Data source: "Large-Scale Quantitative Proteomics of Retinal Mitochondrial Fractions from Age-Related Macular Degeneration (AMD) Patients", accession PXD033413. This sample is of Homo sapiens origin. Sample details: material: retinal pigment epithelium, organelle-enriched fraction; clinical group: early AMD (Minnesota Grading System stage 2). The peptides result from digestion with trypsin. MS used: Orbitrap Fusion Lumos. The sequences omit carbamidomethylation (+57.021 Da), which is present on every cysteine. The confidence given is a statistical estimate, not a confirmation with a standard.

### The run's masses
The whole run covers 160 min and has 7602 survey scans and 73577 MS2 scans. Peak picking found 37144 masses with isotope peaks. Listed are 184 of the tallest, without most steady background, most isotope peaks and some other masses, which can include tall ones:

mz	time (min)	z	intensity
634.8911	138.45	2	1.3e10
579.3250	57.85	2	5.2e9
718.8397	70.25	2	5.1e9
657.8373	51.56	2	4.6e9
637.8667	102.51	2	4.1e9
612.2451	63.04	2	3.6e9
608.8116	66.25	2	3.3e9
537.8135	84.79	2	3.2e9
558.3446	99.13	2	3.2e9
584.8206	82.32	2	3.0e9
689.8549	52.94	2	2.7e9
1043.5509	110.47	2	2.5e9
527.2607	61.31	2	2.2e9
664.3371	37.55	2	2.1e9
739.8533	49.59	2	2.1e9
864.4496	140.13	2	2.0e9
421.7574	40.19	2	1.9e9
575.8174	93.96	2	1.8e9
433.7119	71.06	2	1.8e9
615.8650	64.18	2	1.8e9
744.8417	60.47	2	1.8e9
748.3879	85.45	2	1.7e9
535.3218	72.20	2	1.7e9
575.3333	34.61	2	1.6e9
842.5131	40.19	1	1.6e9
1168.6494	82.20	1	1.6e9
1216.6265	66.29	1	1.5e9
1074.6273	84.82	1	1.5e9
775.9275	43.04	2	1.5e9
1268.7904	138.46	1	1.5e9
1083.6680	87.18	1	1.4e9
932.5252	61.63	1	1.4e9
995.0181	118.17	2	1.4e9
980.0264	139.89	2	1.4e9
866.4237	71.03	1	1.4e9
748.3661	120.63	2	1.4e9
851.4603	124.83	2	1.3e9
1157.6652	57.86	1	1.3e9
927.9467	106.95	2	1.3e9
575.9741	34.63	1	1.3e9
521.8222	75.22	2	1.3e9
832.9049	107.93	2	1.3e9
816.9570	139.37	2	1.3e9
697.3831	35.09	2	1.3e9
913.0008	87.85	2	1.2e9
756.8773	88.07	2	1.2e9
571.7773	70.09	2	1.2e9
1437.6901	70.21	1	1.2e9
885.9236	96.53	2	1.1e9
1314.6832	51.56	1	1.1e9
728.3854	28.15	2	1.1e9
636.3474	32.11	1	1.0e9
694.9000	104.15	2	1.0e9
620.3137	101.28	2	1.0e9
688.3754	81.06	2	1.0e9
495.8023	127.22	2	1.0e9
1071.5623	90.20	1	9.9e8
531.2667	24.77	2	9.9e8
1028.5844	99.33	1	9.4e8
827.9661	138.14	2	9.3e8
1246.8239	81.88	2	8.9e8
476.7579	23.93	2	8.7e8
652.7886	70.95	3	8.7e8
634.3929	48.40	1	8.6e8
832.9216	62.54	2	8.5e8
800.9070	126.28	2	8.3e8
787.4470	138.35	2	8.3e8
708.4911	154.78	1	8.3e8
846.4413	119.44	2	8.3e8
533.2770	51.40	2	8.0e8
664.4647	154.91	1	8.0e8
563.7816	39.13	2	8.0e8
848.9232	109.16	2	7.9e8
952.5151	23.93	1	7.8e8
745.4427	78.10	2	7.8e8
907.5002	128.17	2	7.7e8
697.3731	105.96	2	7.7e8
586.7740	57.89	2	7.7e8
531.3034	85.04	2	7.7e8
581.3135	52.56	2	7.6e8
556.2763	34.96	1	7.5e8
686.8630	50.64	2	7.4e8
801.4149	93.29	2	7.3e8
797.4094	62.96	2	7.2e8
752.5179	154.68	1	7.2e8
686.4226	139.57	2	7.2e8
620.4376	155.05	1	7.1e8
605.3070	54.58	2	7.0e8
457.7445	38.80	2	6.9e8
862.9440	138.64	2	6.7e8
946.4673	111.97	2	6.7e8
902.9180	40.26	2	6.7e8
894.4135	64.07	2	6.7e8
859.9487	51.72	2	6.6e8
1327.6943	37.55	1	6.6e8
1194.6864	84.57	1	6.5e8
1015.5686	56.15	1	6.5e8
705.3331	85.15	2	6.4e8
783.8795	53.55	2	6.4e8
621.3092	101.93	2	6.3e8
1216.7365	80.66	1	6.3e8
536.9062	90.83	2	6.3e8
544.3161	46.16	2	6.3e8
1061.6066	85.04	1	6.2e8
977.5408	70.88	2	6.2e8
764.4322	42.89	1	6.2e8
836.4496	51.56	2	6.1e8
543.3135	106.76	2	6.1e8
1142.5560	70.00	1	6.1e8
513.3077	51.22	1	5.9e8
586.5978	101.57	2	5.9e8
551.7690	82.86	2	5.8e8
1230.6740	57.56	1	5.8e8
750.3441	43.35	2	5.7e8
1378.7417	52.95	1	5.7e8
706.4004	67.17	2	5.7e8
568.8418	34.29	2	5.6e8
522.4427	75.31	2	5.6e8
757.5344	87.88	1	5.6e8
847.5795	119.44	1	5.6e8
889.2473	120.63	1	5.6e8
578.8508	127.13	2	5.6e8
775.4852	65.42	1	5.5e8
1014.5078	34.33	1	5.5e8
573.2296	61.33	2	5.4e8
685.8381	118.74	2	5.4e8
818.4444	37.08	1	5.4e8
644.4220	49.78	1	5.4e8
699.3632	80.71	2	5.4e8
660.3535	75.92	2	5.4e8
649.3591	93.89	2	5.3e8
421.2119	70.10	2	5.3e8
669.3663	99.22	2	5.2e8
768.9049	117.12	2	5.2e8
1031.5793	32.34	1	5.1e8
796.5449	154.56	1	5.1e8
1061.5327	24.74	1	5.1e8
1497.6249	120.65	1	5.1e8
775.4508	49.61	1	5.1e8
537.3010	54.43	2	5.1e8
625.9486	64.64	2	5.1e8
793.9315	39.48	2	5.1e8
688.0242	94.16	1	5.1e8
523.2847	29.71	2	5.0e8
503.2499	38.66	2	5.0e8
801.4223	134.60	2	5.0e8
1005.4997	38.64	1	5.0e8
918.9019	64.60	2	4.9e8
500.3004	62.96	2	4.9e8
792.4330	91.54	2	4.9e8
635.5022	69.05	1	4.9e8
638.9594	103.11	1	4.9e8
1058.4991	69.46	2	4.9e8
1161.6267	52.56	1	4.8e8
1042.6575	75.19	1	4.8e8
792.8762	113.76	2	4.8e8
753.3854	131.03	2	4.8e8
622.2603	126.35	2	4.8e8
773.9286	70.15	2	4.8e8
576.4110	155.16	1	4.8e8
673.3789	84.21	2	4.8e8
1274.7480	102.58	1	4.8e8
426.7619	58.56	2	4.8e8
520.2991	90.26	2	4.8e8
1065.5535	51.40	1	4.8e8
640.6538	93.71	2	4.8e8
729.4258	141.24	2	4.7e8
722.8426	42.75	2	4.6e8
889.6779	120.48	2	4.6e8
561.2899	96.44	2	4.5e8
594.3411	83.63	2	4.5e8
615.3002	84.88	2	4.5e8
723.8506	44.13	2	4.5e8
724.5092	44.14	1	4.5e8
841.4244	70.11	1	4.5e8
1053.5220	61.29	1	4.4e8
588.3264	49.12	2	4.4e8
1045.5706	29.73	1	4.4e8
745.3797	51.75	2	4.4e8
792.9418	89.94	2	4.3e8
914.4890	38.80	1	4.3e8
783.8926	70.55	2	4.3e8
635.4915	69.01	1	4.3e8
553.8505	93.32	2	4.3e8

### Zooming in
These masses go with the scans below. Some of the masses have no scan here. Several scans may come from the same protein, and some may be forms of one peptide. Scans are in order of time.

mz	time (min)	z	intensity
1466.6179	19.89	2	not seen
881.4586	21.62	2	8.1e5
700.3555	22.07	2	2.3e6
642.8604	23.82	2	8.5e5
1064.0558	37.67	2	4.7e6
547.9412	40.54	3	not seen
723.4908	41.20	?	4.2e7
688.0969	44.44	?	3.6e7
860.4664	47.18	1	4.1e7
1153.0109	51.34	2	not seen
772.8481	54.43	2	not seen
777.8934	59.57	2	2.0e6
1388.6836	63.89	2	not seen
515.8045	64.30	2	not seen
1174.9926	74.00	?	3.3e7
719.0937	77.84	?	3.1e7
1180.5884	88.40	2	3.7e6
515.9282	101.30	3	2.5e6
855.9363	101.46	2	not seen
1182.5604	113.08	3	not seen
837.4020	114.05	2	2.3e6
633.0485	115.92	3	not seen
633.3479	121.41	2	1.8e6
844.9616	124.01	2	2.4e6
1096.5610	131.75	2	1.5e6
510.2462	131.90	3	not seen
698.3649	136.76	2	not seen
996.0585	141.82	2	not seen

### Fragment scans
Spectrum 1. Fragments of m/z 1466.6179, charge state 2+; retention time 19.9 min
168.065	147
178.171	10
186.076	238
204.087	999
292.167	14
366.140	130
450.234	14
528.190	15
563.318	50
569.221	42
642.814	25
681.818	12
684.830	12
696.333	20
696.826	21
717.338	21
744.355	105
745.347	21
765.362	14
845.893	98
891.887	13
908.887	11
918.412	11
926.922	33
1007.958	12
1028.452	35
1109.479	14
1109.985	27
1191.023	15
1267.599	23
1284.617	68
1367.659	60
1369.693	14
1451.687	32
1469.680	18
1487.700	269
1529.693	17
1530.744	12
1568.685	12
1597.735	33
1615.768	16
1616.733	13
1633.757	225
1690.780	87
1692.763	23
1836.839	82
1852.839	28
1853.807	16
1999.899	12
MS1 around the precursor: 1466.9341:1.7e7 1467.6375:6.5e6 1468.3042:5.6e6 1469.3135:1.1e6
Labelled peaks: 450.23 -> y4; 563.32 -> y5 +I; 765.36 -> y7 +SD; 292.17 -> b2 +YK; 168.07 -> HexNAc-2H2O; 186.08 -> HexNAc-H2O; 204.09 -> HexNAc; 366.14 -> HexHexNAc; 528.19 -> Hex2HexNAc; 642.81 -> Y0++; 744.36 -> Y1++; 845.89 -> Y2++; 926.92 -> Y3++; 1007.96 -> Y4++; 1284.62 -> Y0; 1487.70 -> Y1; 1633.76 -> Y1+Fuc; 1690.78 -> Y2; 1836.84 -> Y2+Fuc; 1852.84 -> Y3
Peptide call: YKN[Glycan:HexNAc5Hex3Fuc1]NSDISSTR
ID confidence: 0.90

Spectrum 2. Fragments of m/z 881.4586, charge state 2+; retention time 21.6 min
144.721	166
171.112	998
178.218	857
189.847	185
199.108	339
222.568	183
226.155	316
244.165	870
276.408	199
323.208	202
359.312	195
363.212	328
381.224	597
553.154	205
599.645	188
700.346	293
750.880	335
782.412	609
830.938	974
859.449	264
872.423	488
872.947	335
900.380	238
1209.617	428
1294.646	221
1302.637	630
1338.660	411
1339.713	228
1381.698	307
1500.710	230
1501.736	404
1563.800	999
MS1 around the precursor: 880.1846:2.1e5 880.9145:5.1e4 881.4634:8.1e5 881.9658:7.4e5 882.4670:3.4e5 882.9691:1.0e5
Labelled peaks: 244.17 -> y2 +PK; 381.22 -> y3 +H; 1209.62 -> y10; 1338.66 -> y11 +E; 1563.80 -> y13 +PK; 782.41 -> y13++; 830.94 -> y14++ +P; 199.11 -> b2 +TP; 1381.70 -> b12; 226.16 -> y2-H2O; 363.21 -> y3-H2O; 1501.74 -> b13-NH3; 750.88 -> b13-H2O++; 171.11 -> a2; 872.95 -> precursor-NH3++; 323.21 -> int. PPK
Peptide call: TPPKEEQSENLKHPK
ID confidence: 0.90

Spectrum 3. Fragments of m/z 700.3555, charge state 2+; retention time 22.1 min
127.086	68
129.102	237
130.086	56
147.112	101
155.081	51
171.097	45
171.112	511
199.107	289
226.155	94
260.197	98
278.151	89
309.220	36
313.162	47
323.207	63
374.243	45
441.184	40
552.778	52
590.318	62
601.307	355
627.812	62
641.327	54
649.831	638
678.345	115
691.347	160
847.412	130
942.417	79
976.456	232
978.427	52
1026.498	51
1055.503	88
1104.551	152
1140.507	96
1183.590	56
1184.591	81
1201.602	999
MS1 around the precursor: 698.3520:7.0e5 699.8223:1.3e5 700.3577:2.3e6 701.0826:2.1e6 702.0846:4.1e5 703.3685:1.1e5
Against scan 2, this peptide measures about 362.21 Da lighter. Shared peaks include that scan's b2. Moved by the same mass, divided by the ion's charge: scan 2's y10 to 847.41 (y7 here), y11 to 976.46 (y8 here), y13 to 1201.60 (y10 here), y13++ to 601.31 (y10++ here), y14++ to 649.83 (y11++ here).
Labelled peaks: 147.11 -> y1 +K; 260.20 -> y2 +L; 374.24 -> y3 +N; 590.32 -> y5 +SE; 847.41 -> y7 +EQ; 976.46 -> y8 +E; 1104.55 -> y9 +K; 552.78 -> y9++; 1201.60 -> y10 +P; 601.31 -> y10++; 649.83 -> y11++ +P; 199.11 -> b2 +TP; 1140.51 -> b10; 129.10 -> y1-H2O; 130.09 -> y1-NH3; 1183.59 -> y10-H2O; 278.15 -> b3-H2O; 171.11 -> a2; 691.35 -> precursor-H2O++; 226.16 -> int. PK; 323.21 -> int. PPK; 1184.59 -> y10-H2O isotope
Peptide call: TPPKEEQSENLK
ID confidence: 0.99

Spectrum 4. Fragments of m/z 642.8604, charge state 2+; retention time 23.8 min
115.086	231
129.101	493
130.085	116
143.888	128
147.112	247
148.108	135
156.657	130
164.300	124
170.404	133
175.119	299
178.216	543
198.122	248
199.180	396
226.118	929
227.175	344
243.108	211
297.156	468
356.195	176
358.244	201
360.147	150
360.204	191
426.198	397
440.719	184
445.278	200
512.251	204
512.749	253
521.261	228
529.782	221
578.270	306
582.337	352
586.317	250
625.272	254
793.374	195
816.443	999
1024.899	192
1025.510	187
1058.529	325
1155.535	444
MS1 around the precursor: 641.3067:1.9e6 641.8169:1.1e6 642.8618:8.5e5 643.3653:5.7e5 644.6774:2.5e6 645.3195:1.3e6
Labelled peaks: 147.11 -> y1 +K; 445.28 -> y5; 582.34 -> y6 +H; 360.20 -> y7++ +H; 816.44 -> y8 +P; 1058.53 -> y10 +NQ; 529.78 -> y10++; 586.32 -> y11++ +L; 227.18 -> b2 +LL; 1025.51 -> b10; 129.10 -> y1-H2O; 130.09 -> y1-NH3; 521.26 -> y10-NH3++; 440.72 -> b8-NH3++; 199.18 -> a2; 356.20 -> int. LNQ
Peptide call: LLNQPHHGAGIK
ID confidence: 0.99

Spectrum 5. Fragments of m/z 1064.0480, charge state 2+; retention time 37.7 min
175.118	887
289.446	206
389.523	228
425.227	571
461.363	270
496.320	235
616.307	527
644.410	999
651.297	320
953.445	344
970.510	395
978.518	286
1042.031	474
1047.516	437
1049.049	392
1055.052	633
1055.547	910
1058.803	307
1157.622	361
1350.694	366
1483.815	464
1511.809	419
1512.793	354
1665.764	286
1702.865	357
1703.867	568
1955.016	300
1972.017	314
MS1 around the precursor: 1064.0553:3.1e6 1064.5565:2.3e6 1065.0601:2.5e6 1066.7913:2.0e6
Labelled peaks: 175.12 -> y1 +R; 616.31 -> y6; 970.51 -> y10; 1350.69 -> y14; 1702.87 -> y18; 978.52 -> y20++ +PR; 425.23 -> b4; 1157.62 -> b12; 1511.81 -> b16; 1483.82 -> a16; 1055.05 -> precursor-H2O++; 1055.55 -> precursor-NH3++; 1703.87 -> y18 isotope
Peptide call: GNPRPAPSPSPVPGTVPGASER
ID confidence: 0.90

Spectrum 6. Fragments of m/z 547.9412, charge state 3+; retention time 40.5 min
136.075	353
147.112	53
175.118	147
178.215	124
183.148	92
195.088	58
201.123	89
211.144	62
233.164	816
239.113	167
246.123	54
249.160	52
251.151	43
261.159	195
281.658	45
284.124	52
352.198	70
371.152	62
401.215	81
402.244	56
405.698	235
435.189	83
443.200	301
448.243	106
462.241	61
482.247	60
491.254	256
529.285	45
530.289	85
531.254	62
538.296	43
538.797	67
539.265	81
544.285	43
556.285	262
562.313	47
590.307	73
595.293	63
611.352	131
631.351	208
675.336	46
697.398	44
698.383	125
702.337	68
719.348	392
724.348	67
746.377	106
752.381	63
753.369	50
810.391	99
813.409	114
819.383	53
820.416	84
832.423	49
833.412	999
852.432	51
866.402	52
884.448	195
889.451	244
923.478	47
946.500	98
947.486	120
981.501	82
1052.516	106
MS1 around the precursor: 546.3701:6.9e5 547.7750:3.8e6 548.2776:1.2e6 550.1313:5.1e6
Labelled peaks: 175.12 -> y1 +R; 443.20 -> y4 +GD[Dehydrated]N; 556.29 -> y5 +L; 719.35 -> y6 +Y; 832.42 -> y7 +I; 889.45 -> y8 +G; 1052.52 -> y9 +Y; 595.29 -> y10++ +H; 239.11 -> b2 +TH; 352.20 -> b3 +L; 590.31 -> b5 +TH; 753.37 -> b6 +Y; 810.39 -> b7 +G; 405.70 -> b7++; 923.48 -> b8 +I; 462.24 -> b8++; 562.31 -> a5; 136.08 -> immonium Y
Peptide call: THLTHYGIYLGD[Dehydrated]NR
ID confidence: 0.85

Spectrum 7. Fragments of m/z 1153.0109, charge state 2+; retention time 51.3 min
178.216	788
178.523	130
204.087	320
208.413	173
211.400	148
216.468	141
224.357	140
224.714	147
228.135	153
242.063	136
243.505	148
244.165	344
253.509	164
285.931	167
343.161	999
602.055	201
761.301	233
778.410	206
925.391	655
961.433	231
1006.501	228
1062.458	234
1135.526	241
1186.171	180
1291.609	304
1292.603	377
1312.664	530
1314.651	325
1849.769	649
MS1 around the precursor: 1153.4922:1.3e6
Labelled peaks: 761.30 -> y6; 961.43 -> y8 +SL; 1062.46 -> y9 +T; 1849.77 -> y17; 925.39 -> y17++; 228.14 -> b2 +VQ; 343.16 -> b3 +D
Peptide call: VQDIPTGADSCVTSLSCDSHR
ID confidence: 0.90

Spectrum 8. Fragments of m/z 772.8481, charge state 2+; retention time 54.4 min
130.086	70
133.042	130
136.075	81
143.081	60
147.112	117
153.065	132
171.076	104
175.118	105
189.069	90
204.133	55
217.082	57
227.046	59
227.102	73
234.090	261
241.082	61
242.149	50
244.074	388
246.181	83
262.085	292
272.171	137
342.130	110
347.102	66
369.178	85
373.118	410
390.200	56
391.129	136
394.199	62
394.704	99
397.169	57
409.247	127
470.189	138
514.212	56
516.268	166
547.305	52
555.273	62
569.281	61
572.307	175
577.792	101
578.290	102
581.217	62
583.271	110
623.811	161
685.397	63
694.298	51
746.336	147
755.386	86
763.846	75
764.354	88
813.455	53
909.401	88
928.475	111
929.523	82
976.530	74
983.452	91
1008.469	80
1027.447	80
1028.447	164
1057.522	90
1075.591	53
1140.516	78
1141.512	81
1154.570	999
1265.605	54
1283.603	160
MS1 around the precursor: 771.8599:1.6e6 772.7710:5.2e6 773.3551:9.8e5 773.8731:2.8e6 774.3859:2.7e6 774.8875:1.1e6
Labelled peaks: 147.11 -> y1 +K; 246.18 -> y2 +V; 409.25 -> y3 +Y; 572.31 -> y4 +Y; 685.40 -> y5 +L; 813.46 -> y6 +Q; 928.48 -> y7 +D; 1057.52 -> y8 +E; 1154.57 -> y9 +P; 577.79 -> y9++; 1283.60 -> y10 +E; 262.09 -> b2 +CT; 391.13 -> b3 +E; 130.09 -> y1-NH3; 555.27 -> y4-NH3; 569.28 -> y9-NH3++; 1265.61 -> y10-H2O; 244.07 -> b2-H2O; 373.12 -> b3-H2O; 133.04 -> a1; 234.09 -> a2; 763.85 -> precursor-H2O++; 227.10 -> int. EP; 242.15 -> int. QL; 342.13 -> int. PED; 470.19 -> int. PEDQ; 583.27 -> int. PEDQL; 746.34 -> int. PEDQLY; 136.08 -> immonium Y; 578.29 -> y9++ isotope; 764.35 -> precursor-H2O++ isotope
Peptide call: CTEPEDQLYYVK
ID confidence: 0.99

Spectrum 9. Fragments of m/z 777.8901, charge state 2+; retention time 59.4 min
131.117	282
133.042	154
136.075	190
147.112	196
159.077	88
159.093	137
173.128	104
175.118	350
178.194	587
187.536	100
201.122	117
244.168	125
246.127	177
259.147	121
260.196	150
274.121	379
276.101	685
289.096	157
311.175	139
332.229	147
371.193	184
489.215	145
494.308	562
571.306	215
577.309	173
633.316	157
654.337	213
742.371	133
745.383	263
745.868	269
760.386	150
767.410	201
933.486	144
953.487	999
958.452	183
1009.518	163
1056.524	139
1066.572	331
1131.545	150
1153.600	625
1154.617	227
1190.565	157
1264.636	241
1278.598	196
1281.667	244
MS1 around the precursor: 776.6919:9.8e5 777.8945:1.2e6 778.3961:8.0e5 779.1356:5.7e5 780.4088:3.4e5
Labelled peaks: 147.11 -> y1 +K; 260.20 -> y2 +L; 494.31 -> y4 +PH; 654.34 -> y5 +C; 953.49 -> y8 +GEL; 1066.57 -> y9 +L; 1153.60 -> y10 +S; 577.31 -> y10++; 1281.67 -> y11 +Q; 274.12 -> b2 +LC; 489.22 -> b4 +QS; 1264.64 -> y11-NH3; 246.13 -> a2; 173.13 -> int. SL-CO; 201.12 -> int. SL; 289.10 -> int. CQ; 133.04 -> immonium C(cam)
Peptide call: LCQSLGELCPHLK
ID confidence: 0.99

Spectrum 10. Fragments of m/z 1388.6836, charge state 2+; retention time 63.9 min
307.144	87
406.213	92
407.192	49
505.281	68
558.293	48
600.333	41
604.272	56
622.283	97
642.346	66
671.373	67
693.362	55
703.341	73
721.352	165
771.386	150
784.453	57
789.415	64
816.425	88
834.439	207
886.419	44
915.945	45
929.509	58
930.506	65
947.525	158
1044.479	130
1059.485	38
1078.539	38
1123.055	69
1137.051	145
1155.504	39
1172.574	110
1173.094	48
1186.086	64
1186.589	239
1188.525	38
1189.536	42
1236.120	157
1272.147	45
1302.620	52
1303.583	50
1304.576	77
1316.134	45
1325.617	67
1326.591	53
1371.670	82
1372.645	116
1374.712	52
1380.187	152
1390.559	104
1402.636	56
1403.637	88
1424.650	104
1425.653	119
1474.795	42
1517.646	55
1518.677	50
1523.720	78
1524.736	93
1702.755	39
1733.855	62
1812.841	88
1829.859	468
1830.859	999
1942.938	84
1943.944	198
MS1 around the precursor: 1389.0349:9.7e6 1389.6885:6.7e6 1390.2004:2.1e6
Labelled peaks: 307.14 -> y2 +CK; 406.21 -> y3 +V; 505.28 -> y4 +V; 642.35 -> y5 +H; 771.39 -> y6 +E; 886.42 -> y7 +D; 1044.48 -> y9 +GT; 1303.58 -> y11 +MQ; 1402.64 -> y12 +V; 1829.86 -> y16; 1942.94 -> y17 +L; 1236.12 -> y22++; 407.19 -> b4; 622.28 -> b6 +SQ; 721.35 -> b7 +V; 834.44 -> b8 +L; 947.53 -> b9 +L; 1186.09 -> b22++; 1155.50 -> y10-NH3; 1812.84 -> y16-NH3; 604.27 -> b6-H2O; 703.34 -> b7-H2O; 816.43 -> b8-H2O; 929.51 -> b9-H2O; 930.51 -> b9-NH3; 693.36 -> a7; 1380.19 -> precursor-NH3++; 1304.58 -> y11 isotope; 1403.64 -> y12 isotope; 1830.86 -> y16 isotope
Peptide call: YAATSQVLLPSKDVMQGTDEHVVCK
ID confidence: 0.99

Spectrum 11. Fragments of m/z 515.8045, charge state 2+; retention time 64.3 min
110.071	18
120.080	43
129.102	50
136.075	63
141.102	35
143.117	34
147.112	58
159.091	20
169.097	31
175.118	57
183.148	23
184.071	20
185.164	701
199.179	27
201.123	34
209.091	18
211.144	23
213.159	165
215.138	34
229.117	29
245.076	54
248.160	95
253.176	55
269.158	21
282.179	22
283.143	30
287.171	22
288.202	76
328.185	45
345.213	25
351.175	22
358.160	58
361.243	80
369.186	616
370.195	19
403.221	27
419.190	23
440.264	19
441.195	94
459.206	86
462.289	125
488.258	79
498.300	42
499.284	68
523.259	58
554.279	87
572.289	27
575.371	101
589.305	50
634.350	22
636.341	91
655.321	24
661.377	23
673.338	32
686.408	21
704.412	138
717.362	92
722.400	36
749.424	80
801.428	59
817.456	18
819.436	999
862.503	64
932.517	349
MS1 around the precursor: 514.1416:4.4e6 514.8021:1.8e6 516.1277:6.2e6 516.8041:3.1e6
Labelled peaks: 175.12 -> y1 +R; 523.26 -> y4 +YAN; 636.34 -> y5 +L; 749.42 -> y6 +L; 862.50 -> y7 +L; 169.10 -> b2 +AP; 282.18 -> b3 +L; 141.10 -> a2; 136.08 -> immonium Y
Peptide call: APLLLYANR
ID confidence: 0.65

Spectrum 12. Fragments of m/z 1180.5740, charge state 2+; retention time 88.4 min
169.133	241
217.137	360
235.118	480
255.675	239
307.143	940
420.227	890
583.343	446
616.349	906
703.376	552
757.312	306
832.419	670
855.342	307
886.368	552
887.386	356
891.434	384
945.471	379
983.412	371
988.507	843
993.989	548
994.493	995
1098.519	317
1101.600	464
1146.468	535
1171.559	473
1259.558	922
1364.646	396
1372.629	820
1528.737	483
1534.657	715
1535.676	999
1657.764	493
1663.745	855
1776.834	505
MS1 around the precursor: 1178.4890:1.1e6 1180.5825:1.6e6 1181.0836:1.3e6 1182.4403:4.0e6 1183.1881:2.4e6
Labelled peaks: 307.14 -> y2 +CK; 420.23 -> y3 +I; 616.35 -> y5 +PV; 703.38 -> y6 +S; 832.42 -> y7 +E; 988.51 -> y9 +GV; 1101.60 -> y10 +L; 945.47 -> y16++; 993.99 -> y17++ +P; 855.34 -> b7; 983.41 -> b8 +Q; 1146.47 -> b9 +Y; 1259.56 -> b10 +I; 1372.63 -> b11 +L; 1528.74 -> b13 +GV; 1657.76 -> b14 +E; 1098.52 -> b19-H2O++; 217.14 -> a2; 1171.56 -> precursor-H2O++; 235.12 -> int. PH; 994.49 -> y17++ isotope
Peptide call: MLEPHSCQYILGVESPVICK
ID confidence: 0.99

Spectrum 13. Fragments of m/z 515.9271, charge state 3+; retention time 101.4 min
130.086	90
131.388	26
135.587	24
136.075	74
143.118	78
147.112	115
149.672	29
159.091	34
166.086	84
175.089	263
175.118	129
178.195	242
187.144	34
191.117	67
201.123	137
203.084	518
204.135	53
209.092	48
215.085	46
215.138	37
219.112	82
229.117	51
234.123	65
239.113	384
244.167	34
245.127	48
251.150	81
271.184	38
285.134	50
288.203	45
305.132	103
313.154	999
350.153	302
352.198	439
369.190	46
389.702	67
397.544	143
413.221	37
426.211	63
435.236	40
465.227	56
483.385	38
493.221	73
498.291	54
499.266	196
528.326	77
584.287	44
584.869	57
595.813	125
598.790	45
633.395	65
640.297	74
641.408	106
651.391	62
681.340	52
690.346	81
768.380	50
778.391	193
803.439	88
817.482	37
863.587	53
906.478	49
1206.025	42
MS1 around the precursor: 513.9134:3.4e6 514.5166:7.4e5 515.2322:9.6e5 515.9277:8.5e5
Labelled peaks: none
Peptide call: no confident match

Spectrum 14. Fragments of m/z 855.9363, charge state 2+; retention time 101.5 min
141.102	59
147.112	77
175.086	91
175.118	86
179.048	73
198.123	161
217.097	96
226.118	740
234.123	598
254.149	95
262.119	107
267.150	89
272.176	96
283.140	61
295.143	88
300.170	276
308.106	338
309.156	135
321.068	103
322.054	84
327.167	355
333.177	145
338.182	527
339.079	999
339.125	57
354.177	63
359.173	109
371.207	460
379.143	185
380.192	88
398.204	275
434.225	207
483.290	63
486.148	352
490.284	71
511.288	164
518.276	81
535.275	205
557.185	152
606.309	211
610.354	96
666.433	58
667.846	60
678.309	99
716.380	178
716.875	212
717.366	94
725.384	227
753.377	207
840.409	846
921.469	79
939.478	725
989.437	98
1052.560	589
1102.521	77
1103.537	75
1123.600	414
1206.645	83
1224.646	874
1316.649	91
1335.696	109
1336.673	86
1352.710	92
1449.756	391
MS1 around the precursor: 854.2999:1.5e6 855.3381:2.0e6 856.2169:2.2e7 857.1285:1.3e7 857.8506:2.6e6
Labelled peaks: 147.11 -> y1 +K; 333.18 -> y3 +GE; 434.23 -> y4 +T; 535.28 -> y5 +T; 606.31 -> y6 +A; 753.38 -> y7 +F; 840.41 -> y8 +S; 939.48 -> y9 +V; 1052.56 -> y10 +L; 1123.60 -> y11 +A; 1224.65 -> y12 +T; 1352.71 -> y13 +Q; 1449.76 -> y14 +P; 725.38 -> y14++; 262.12 -> b2 +NF; 359.17 -> b3 +P; 921.47 -> y9-H2O; 518.28 -> y10-NH3++; 1206.65 -> y12-H2O; 667.85 -> y13-H2O++; 716.38 -> y14-H2O++; 716.88 -> y14-NH3++; 234.12 -> a2; 198.12 -> int. PQ-CO; 226.12 -> int. PQ; 309.16 -> int. PQT-H2O; 327.17 -> int. PQT; 398.20 -> int. PQTA; 511.29 -> int. PQTAL; 610.35 -> int. PQTALV
Peptide call: NFPQTALVSFATTGEK
ID confidence: 0.99

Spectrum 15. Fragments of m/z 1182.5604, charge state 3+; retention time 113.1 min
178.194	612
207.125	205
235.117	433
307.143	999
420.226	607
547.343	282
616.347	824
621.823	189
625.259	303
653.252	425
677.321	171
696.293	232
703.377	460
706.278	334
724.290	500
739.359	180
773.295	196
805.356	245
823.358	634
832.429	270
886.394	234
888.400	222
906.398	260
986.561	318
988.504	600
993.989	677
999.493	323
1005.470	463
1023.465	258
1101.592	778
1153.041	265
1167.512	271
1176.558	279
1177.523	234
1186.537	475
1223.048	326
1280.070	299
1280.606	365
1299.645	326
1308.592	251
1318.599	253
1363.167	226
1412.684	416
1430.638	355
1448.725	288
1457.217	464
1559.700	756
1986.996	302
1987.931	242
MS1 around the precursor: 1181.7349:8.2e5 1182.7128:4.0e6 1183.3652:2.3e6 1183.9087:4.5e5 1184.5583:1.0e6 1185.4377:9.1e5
Relative to scan 12, the neutral mass is about 1185.53 Da heavier. Shared peaks include that scan's y2, y3, y5, y6, y7, y9, y10 and y17++.
Labelled peaks: 307.14 -> y2 +CK; 420.23 -> y3 +I; 616.35 -> y5 +PV; 703.38 -> y6 +S; 832.43 -> y7 +E; 988.50 -> y9 +GV; 1101.59 -> y10 +L; 1987.00 -> y17; 993.99 -> y17++; 653.25 -> b6; 724.29 -> b7 +A; 823.36 -> b8 +V; 1023.47 -> b10 +TV; 1186.54 -> b11 +Y; 1430.64 -> b13 +ML; 1559.70 -> b14 +E; 1223.05 -> b21++; 706.28 -> b7-H2O; 805.36 -> b8-H2O; 906.40 -> b9-H2O; 1005.47 -> b10-H2O; 888.40 -> b16-H2O++; 625.26 -> a6; 696.29 -> a7; 1176.56 -> precursor-H2O+++; 207.13 -> int. PH-CO; 235.12 -> int. PH
Peptide call: ESDSPHAVTVYMLEPHSCQYILGVESPVICK
ID confidence: 0.90

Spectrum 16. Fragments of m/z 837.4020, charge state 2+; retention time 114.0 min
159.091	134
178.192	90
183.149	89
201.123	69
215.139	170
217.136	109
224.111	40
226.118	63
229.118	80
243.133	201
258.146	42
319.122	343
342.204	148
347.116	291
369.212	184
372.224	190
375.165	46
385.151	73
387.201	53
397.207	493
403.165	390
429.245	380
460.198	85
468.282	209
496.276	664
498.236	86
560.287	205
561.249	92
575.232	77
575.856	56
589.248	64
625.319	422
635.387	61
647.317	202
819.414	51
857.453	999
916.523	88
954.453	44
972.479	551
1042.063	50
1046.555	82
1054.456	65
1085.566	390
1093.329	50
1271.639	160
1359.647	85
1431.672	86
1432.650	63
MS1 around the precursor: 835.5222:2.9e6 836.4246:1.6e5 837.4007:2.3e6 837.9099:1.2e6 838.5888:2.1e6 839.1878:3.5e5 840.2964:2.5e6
Labelled peaks: 372.22 -> y3 +PQK; 429.25 -> y4 +G; 560.29 -> y5 +M; 647.32 -> y6 +S; 857.45 -> y8 +PL; 972.48 -> y9 +D; 1085.57 -> y10 +I; 1271.64 -> y11 +W; 1431.67 -> y12 +C; 243.13 -> b2 +LE; 403.17 -> b3 +C; 589.25 -> b4 +W; 258.15 -> y2-NH3; 385.15 -> b3-H2O; 215.14 -> a2; 375.17 -> a3; 561.25 -> a4; 201.12 -> int. LS; 226.12 -> int. PQ; 229.12 -> int. ID; 319.12 -> int. CW-CO; 347.12 -> int. CW; 460.20 -> int. CWI; 159.09 -> immonium W
Peptide call: LECWIDPLSMGPQK
ID confidence: 0.99

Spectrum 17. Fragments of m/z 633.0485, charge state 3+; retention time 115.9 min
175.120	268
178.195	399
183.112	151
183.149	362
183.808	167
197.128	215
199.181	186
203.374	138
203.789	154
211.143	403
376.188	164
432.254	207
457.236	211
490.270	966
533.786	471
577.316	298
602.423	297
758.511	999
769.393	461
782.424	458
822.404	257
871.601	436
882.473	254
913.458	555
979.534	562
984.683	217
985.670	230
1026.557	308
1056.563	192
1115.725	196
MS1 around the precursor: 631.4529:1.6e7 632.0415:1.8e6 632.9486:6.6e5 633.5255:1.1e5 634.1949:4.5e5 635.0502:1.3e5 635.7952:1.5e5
Labelled peaks: 602.42 -> y5; 758.51 -> y7 +GV; 871.60 -> y8 +L; 984.68 -> y9 +L; 1115.73 -> y10 +M; 782.42 -> b7; 913.46 -> b8 +M; 457.24 -> b8++; 1026.56 -> b9 +L
Peptide call: SCKPIPVMLLGVTLLKK
ID confidence: 0.90

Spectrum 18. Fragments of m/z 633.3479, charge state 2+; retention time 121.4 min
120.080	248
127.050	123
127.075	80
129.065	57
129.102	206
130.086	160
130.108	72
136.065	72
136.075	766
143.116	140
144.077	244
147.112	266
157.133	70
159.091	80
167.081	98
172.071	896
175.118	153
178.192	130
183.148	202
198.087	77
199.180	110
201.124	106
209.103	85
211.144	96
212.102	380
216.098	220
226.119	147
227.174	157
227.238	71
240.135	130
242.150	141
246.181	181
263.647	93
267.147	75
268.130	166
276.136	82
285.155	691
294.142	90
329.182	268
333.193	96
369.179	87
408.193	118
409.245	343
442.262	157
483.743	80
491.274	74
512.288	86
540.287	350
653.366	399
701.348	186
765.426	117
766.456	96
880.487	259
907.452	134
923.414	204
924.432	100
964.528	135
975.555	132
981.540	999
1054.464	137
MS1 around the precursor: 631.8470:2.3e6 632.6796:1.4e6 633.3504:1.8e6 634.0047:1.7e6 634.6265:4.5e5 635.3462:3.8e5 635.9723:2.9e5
Labelled peaks: 147.11 -> y1 +K; 246.18 -> y2 +V; 409.25 -> y3 +Y; 540.29 -> y4 +M; 653.37 -> y5 +L; 766.46 -> y6 +L; 880.49 -> y7 +N; 981.54 -> y8 +T; 491.27 -> y8++; 172.07 -> b2 +NG; 285.16 -> b3 +I; 129.10 -> y1-H2O; 130.09 -> y1-NH3; 964.53 -> y8-NH3; 267.15 -> b3-H2O; 268.13 -> b3-NH3; 369.18 -> b4-NH3; 144.08 -> a2; 198.09 -> int. TN-H2O; 199.18 -> int. LL-CO; 216.10 -> int. TN; 227.17 -> int. LL; 329.18 -> int. ITN; 408.19 -> int. LMY; 442.26 -> int. ITNL; 136.08 -> immonium Y
Peptide call: NGITNLLMYVK
ID confidence: 0.99

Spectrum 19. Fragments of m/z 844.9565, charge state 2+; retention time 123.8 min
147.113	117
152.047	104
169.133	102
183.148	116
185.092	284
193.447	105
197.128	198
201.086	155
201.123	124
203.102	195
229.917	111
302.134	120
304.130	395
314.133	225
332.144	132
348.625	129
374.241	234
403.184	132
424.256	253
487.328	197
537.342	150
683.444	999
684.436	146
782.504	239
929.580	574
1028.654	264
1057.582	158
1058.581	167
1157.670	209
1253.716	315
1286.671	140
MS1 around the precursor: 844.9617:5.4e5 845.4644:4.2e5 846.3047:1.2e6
Labelled peaks: 147.11 -> y1 +K; 374.24 -> y3 +NI; 487.33 -> y4 +L; 683.44 -> y6 +PV; 782.50 -> y7 +V; 929.58 -> y8 +F; 1028.65 -> y9 +V; 1157.67 -> y10 +E; 203.10 -> b2 +TT; 332.14 -> b3 +E; 403.18 -> b4 +A; 185.09 -> b2-H2O; 314.13 -> b3-H2O; 169.13 -> int. VP-CO; 197.13 -> int. VP; 201.09 -> int. EA; 302.13 -> int. TEA; 424.26 -> int. PVLN; 537.34 -> int. PVLNI
Peptide call: TTEAEEVFVPVLNIK
ID confidence: 0.99

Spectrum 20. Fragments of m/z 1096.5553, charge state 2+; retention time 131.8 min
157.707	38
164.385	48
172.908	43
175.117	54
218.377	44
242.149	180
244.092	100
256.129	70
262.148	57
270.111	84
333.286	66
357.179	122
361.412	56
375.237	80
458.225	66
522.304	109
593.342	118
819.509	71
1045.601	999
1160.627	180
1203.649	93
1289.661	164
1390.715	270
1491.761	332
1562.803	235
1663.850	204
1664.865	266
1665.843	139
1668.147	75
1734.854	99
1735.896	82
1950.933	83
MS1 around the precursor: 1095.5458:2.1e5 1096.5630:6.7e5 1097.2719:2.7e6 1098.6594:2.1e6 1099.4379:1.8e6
Labelled peaks: 175.12 -> y1 +R; 262.15 -> y2 +S; 375.24 -> y3 +L; 522.30 -> y4 +F; 593.34 -> y5 +A; 819.51 -> y7 +LL; 1045.60 -> y9 +PE; 1160.63 -> y10 +D; 1289.66 -> y11 +E; 1390.72 -> y12 +T; 1491.76 -> y13 +T; 1562.80 -> y14 +A; 1663.85 -> y15 +T; 1950.93 -> y18 +DTA; 242.15 -> b2 +LQ; 357.18 -> b3 +D; 458.23 -> b4 +T; 244.09 -> int. QD; 1664.87 -> y15 isotope
Peptide call: LQDTATATTEDPELLAFLSR
ID confidence: 0.99

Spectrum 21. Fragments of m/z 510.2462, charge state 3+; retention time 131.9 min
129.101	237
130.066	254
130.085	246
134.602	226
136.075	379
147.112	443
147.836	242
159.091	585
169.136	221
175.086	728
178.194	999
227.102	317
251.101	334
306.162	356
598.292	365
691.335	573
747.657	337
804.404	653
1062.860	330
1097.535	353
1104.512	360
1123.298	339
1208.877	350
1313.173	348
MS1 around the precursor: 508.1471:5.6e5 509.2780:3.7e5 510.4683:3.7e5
Labelled peaks: 147.11 -> y1 +K; 804.40 -> y6; 598.29 -> y9++ +DYL; 691.34 -> y10++ +W; 1104.51 -> b8; 129.10 -> y1-H2O; 130.09 -> y1-NH3; 306.16 -> a2; 136.08 -> immonium Y; 159.09 -> immonium W
Peptide call: FWDYLHEIFMK
ID confidence: 0.99

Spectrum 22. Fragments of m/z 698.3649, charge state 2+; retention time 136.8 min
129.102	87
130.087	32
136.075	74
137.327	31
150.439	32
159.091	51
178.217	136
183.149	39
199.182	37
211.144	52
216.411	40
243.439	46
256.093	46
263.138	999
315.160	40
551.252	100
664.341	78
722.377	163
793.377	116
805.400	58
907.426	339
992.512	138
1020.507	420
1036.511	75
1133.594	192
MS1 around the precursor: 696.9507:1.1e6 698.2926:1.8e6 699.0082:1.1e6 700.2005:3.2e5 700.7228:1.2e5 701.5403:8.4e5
Labelled peaks: 263.14 -> y2 +PF; 551.25 -> b5; 664.34 -> b6 +L; 793.38 -> b7 +E; 907.43 -> b8 +N; 1020.51 -> b9 +I; 1133.59 -> b10 +I; 992.51 -> a9; 183.15 -> int. IP-CO; 211.14 -> int. IP
Peptide call: AHLNDLENIIPF
ID confidence: 0.99

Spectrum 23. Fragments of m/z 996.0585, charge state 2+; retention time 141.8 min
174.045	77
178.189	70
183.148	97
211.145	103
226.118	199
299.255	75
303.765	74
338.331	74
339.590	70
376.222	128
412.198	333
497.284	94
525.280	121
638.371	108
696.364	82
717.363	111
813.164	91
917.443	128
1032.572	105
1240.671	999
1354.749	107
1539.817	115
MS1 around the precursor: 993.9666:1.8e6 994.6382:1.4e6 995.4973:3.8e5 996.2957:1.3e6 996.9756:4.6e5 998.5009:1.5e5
Labelled peaks: 717.36 -> y6; 917.44 -> y8 +AE; 1240.67 -> y11 +PLL; 1539.82 -> y13 +WI; 638.37 -> b5; 226.12 -> int. PQ; 525.28 -> int. LPQW
Peptide call: LLPQWIPLLAECPAITR
ID confidence: 0.90

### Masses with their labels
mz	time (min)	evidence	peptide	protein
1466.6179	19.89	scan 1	YKN[Glycan:HexNAc5Hex3Fuc1]NSDISSTR	IGHM
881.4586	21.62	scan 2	TPPKEEQSENLKHPK	ODR4
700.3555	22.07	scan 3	TPPKEEQSENLK	ODR4
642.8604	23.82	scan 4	LLNQPHHGAGIK	COG1
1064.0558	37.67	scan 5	GNPRPAPSPSPVPGTVPGASER	SLC7A10
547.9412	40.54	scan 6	THLTHYGIYLGD[Dehydrated]NR	LRAT
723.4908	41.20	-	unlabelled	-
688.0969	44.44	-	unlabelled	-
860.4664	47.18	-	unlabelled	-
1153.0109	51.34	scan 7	VQDIPTGADSCVTSLSCDSHR	RPTOR
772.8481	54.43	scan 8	CTEPEDQLYYVK	CPVL
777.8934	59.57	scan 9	LCQSLGELCPHLK	COG1
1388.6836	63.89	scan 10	YAATSQVLLPSKDVMQGTDEHVVCK	IGHM
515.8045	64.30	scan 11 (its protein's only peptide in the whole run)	APLLLYANR (uncertain)	LRP6, if the peptide is right (rests on one peptide)
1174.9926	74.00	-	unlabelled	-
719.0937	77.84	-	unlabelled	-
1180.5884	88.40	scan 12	MLEPHSCQYILGVESPVICK	ERLEC1
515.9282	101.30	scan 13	unlabelled	-
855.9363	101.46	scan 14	NFPQTALVSFATTGEK	EMC1
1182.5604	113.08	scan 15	ESDSPHAVTVYMLEPHSCQYILGVESPVICK	ERLEC1
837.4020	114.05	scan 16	LECWIDPLSMGPQK	RPTOR
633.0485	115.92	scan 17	SCKPIPVMLLGVTLLKK	SLC35B1
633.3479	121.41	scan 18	NGITNLLMYVK	COG1
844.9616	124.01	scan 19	TTEAEEVFVPVLNIK	PRUNE1
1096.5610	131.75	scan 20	LQDTATATTEDPELLAFLSR	FUT11
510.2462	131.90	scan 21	FWDYLHEIFMK	FUT11
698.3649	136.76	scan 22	AHLNDLENIIPF	MGST1
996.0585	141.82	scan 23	LLPQWIPLLAECPAITR	DENND5B

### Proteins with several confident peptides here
- Scans 1 and 10: 2 peptides of Immunoglobulin heavy constant mu (IGHM, P01871). These scans cover residues 44-54 and 65-89 of its 474 residues.
- Scans 2 and 3: 2 peptides of Protein odr-4 homolog (ODR4, Q5SWX8). These scans cover residues 47-61 of its 454 residues.
- Scans 4, 9 and 18: 3 peptides of Conserved oligomeric Golgi complex subunit 1 (COG1, Q8WTW3). These scans cover residues 241-252, 364-374 and 617-629 of its 980 residues.
- Scans 7 and 16: 2 peptides of Regulatory-associated protein of mTOR (RPTOR, Q8N122). These scans cover residues 84-97 and 1158-1178 of its 1335 residues.
- Scans 12 and 15: 2 peptides of Endoplasmic reticulum lectin 1 (ERLEC1, Q96DZ1). These scans cover residues 438-468 of its 483 residues.
- Scans 20 and 21: 2 peptides of GDP-fucose protein O-fucosyltransferase 4 (FUT11, Q495W5). These scans cover residues 254-273 and 478-488 of its 492 residues.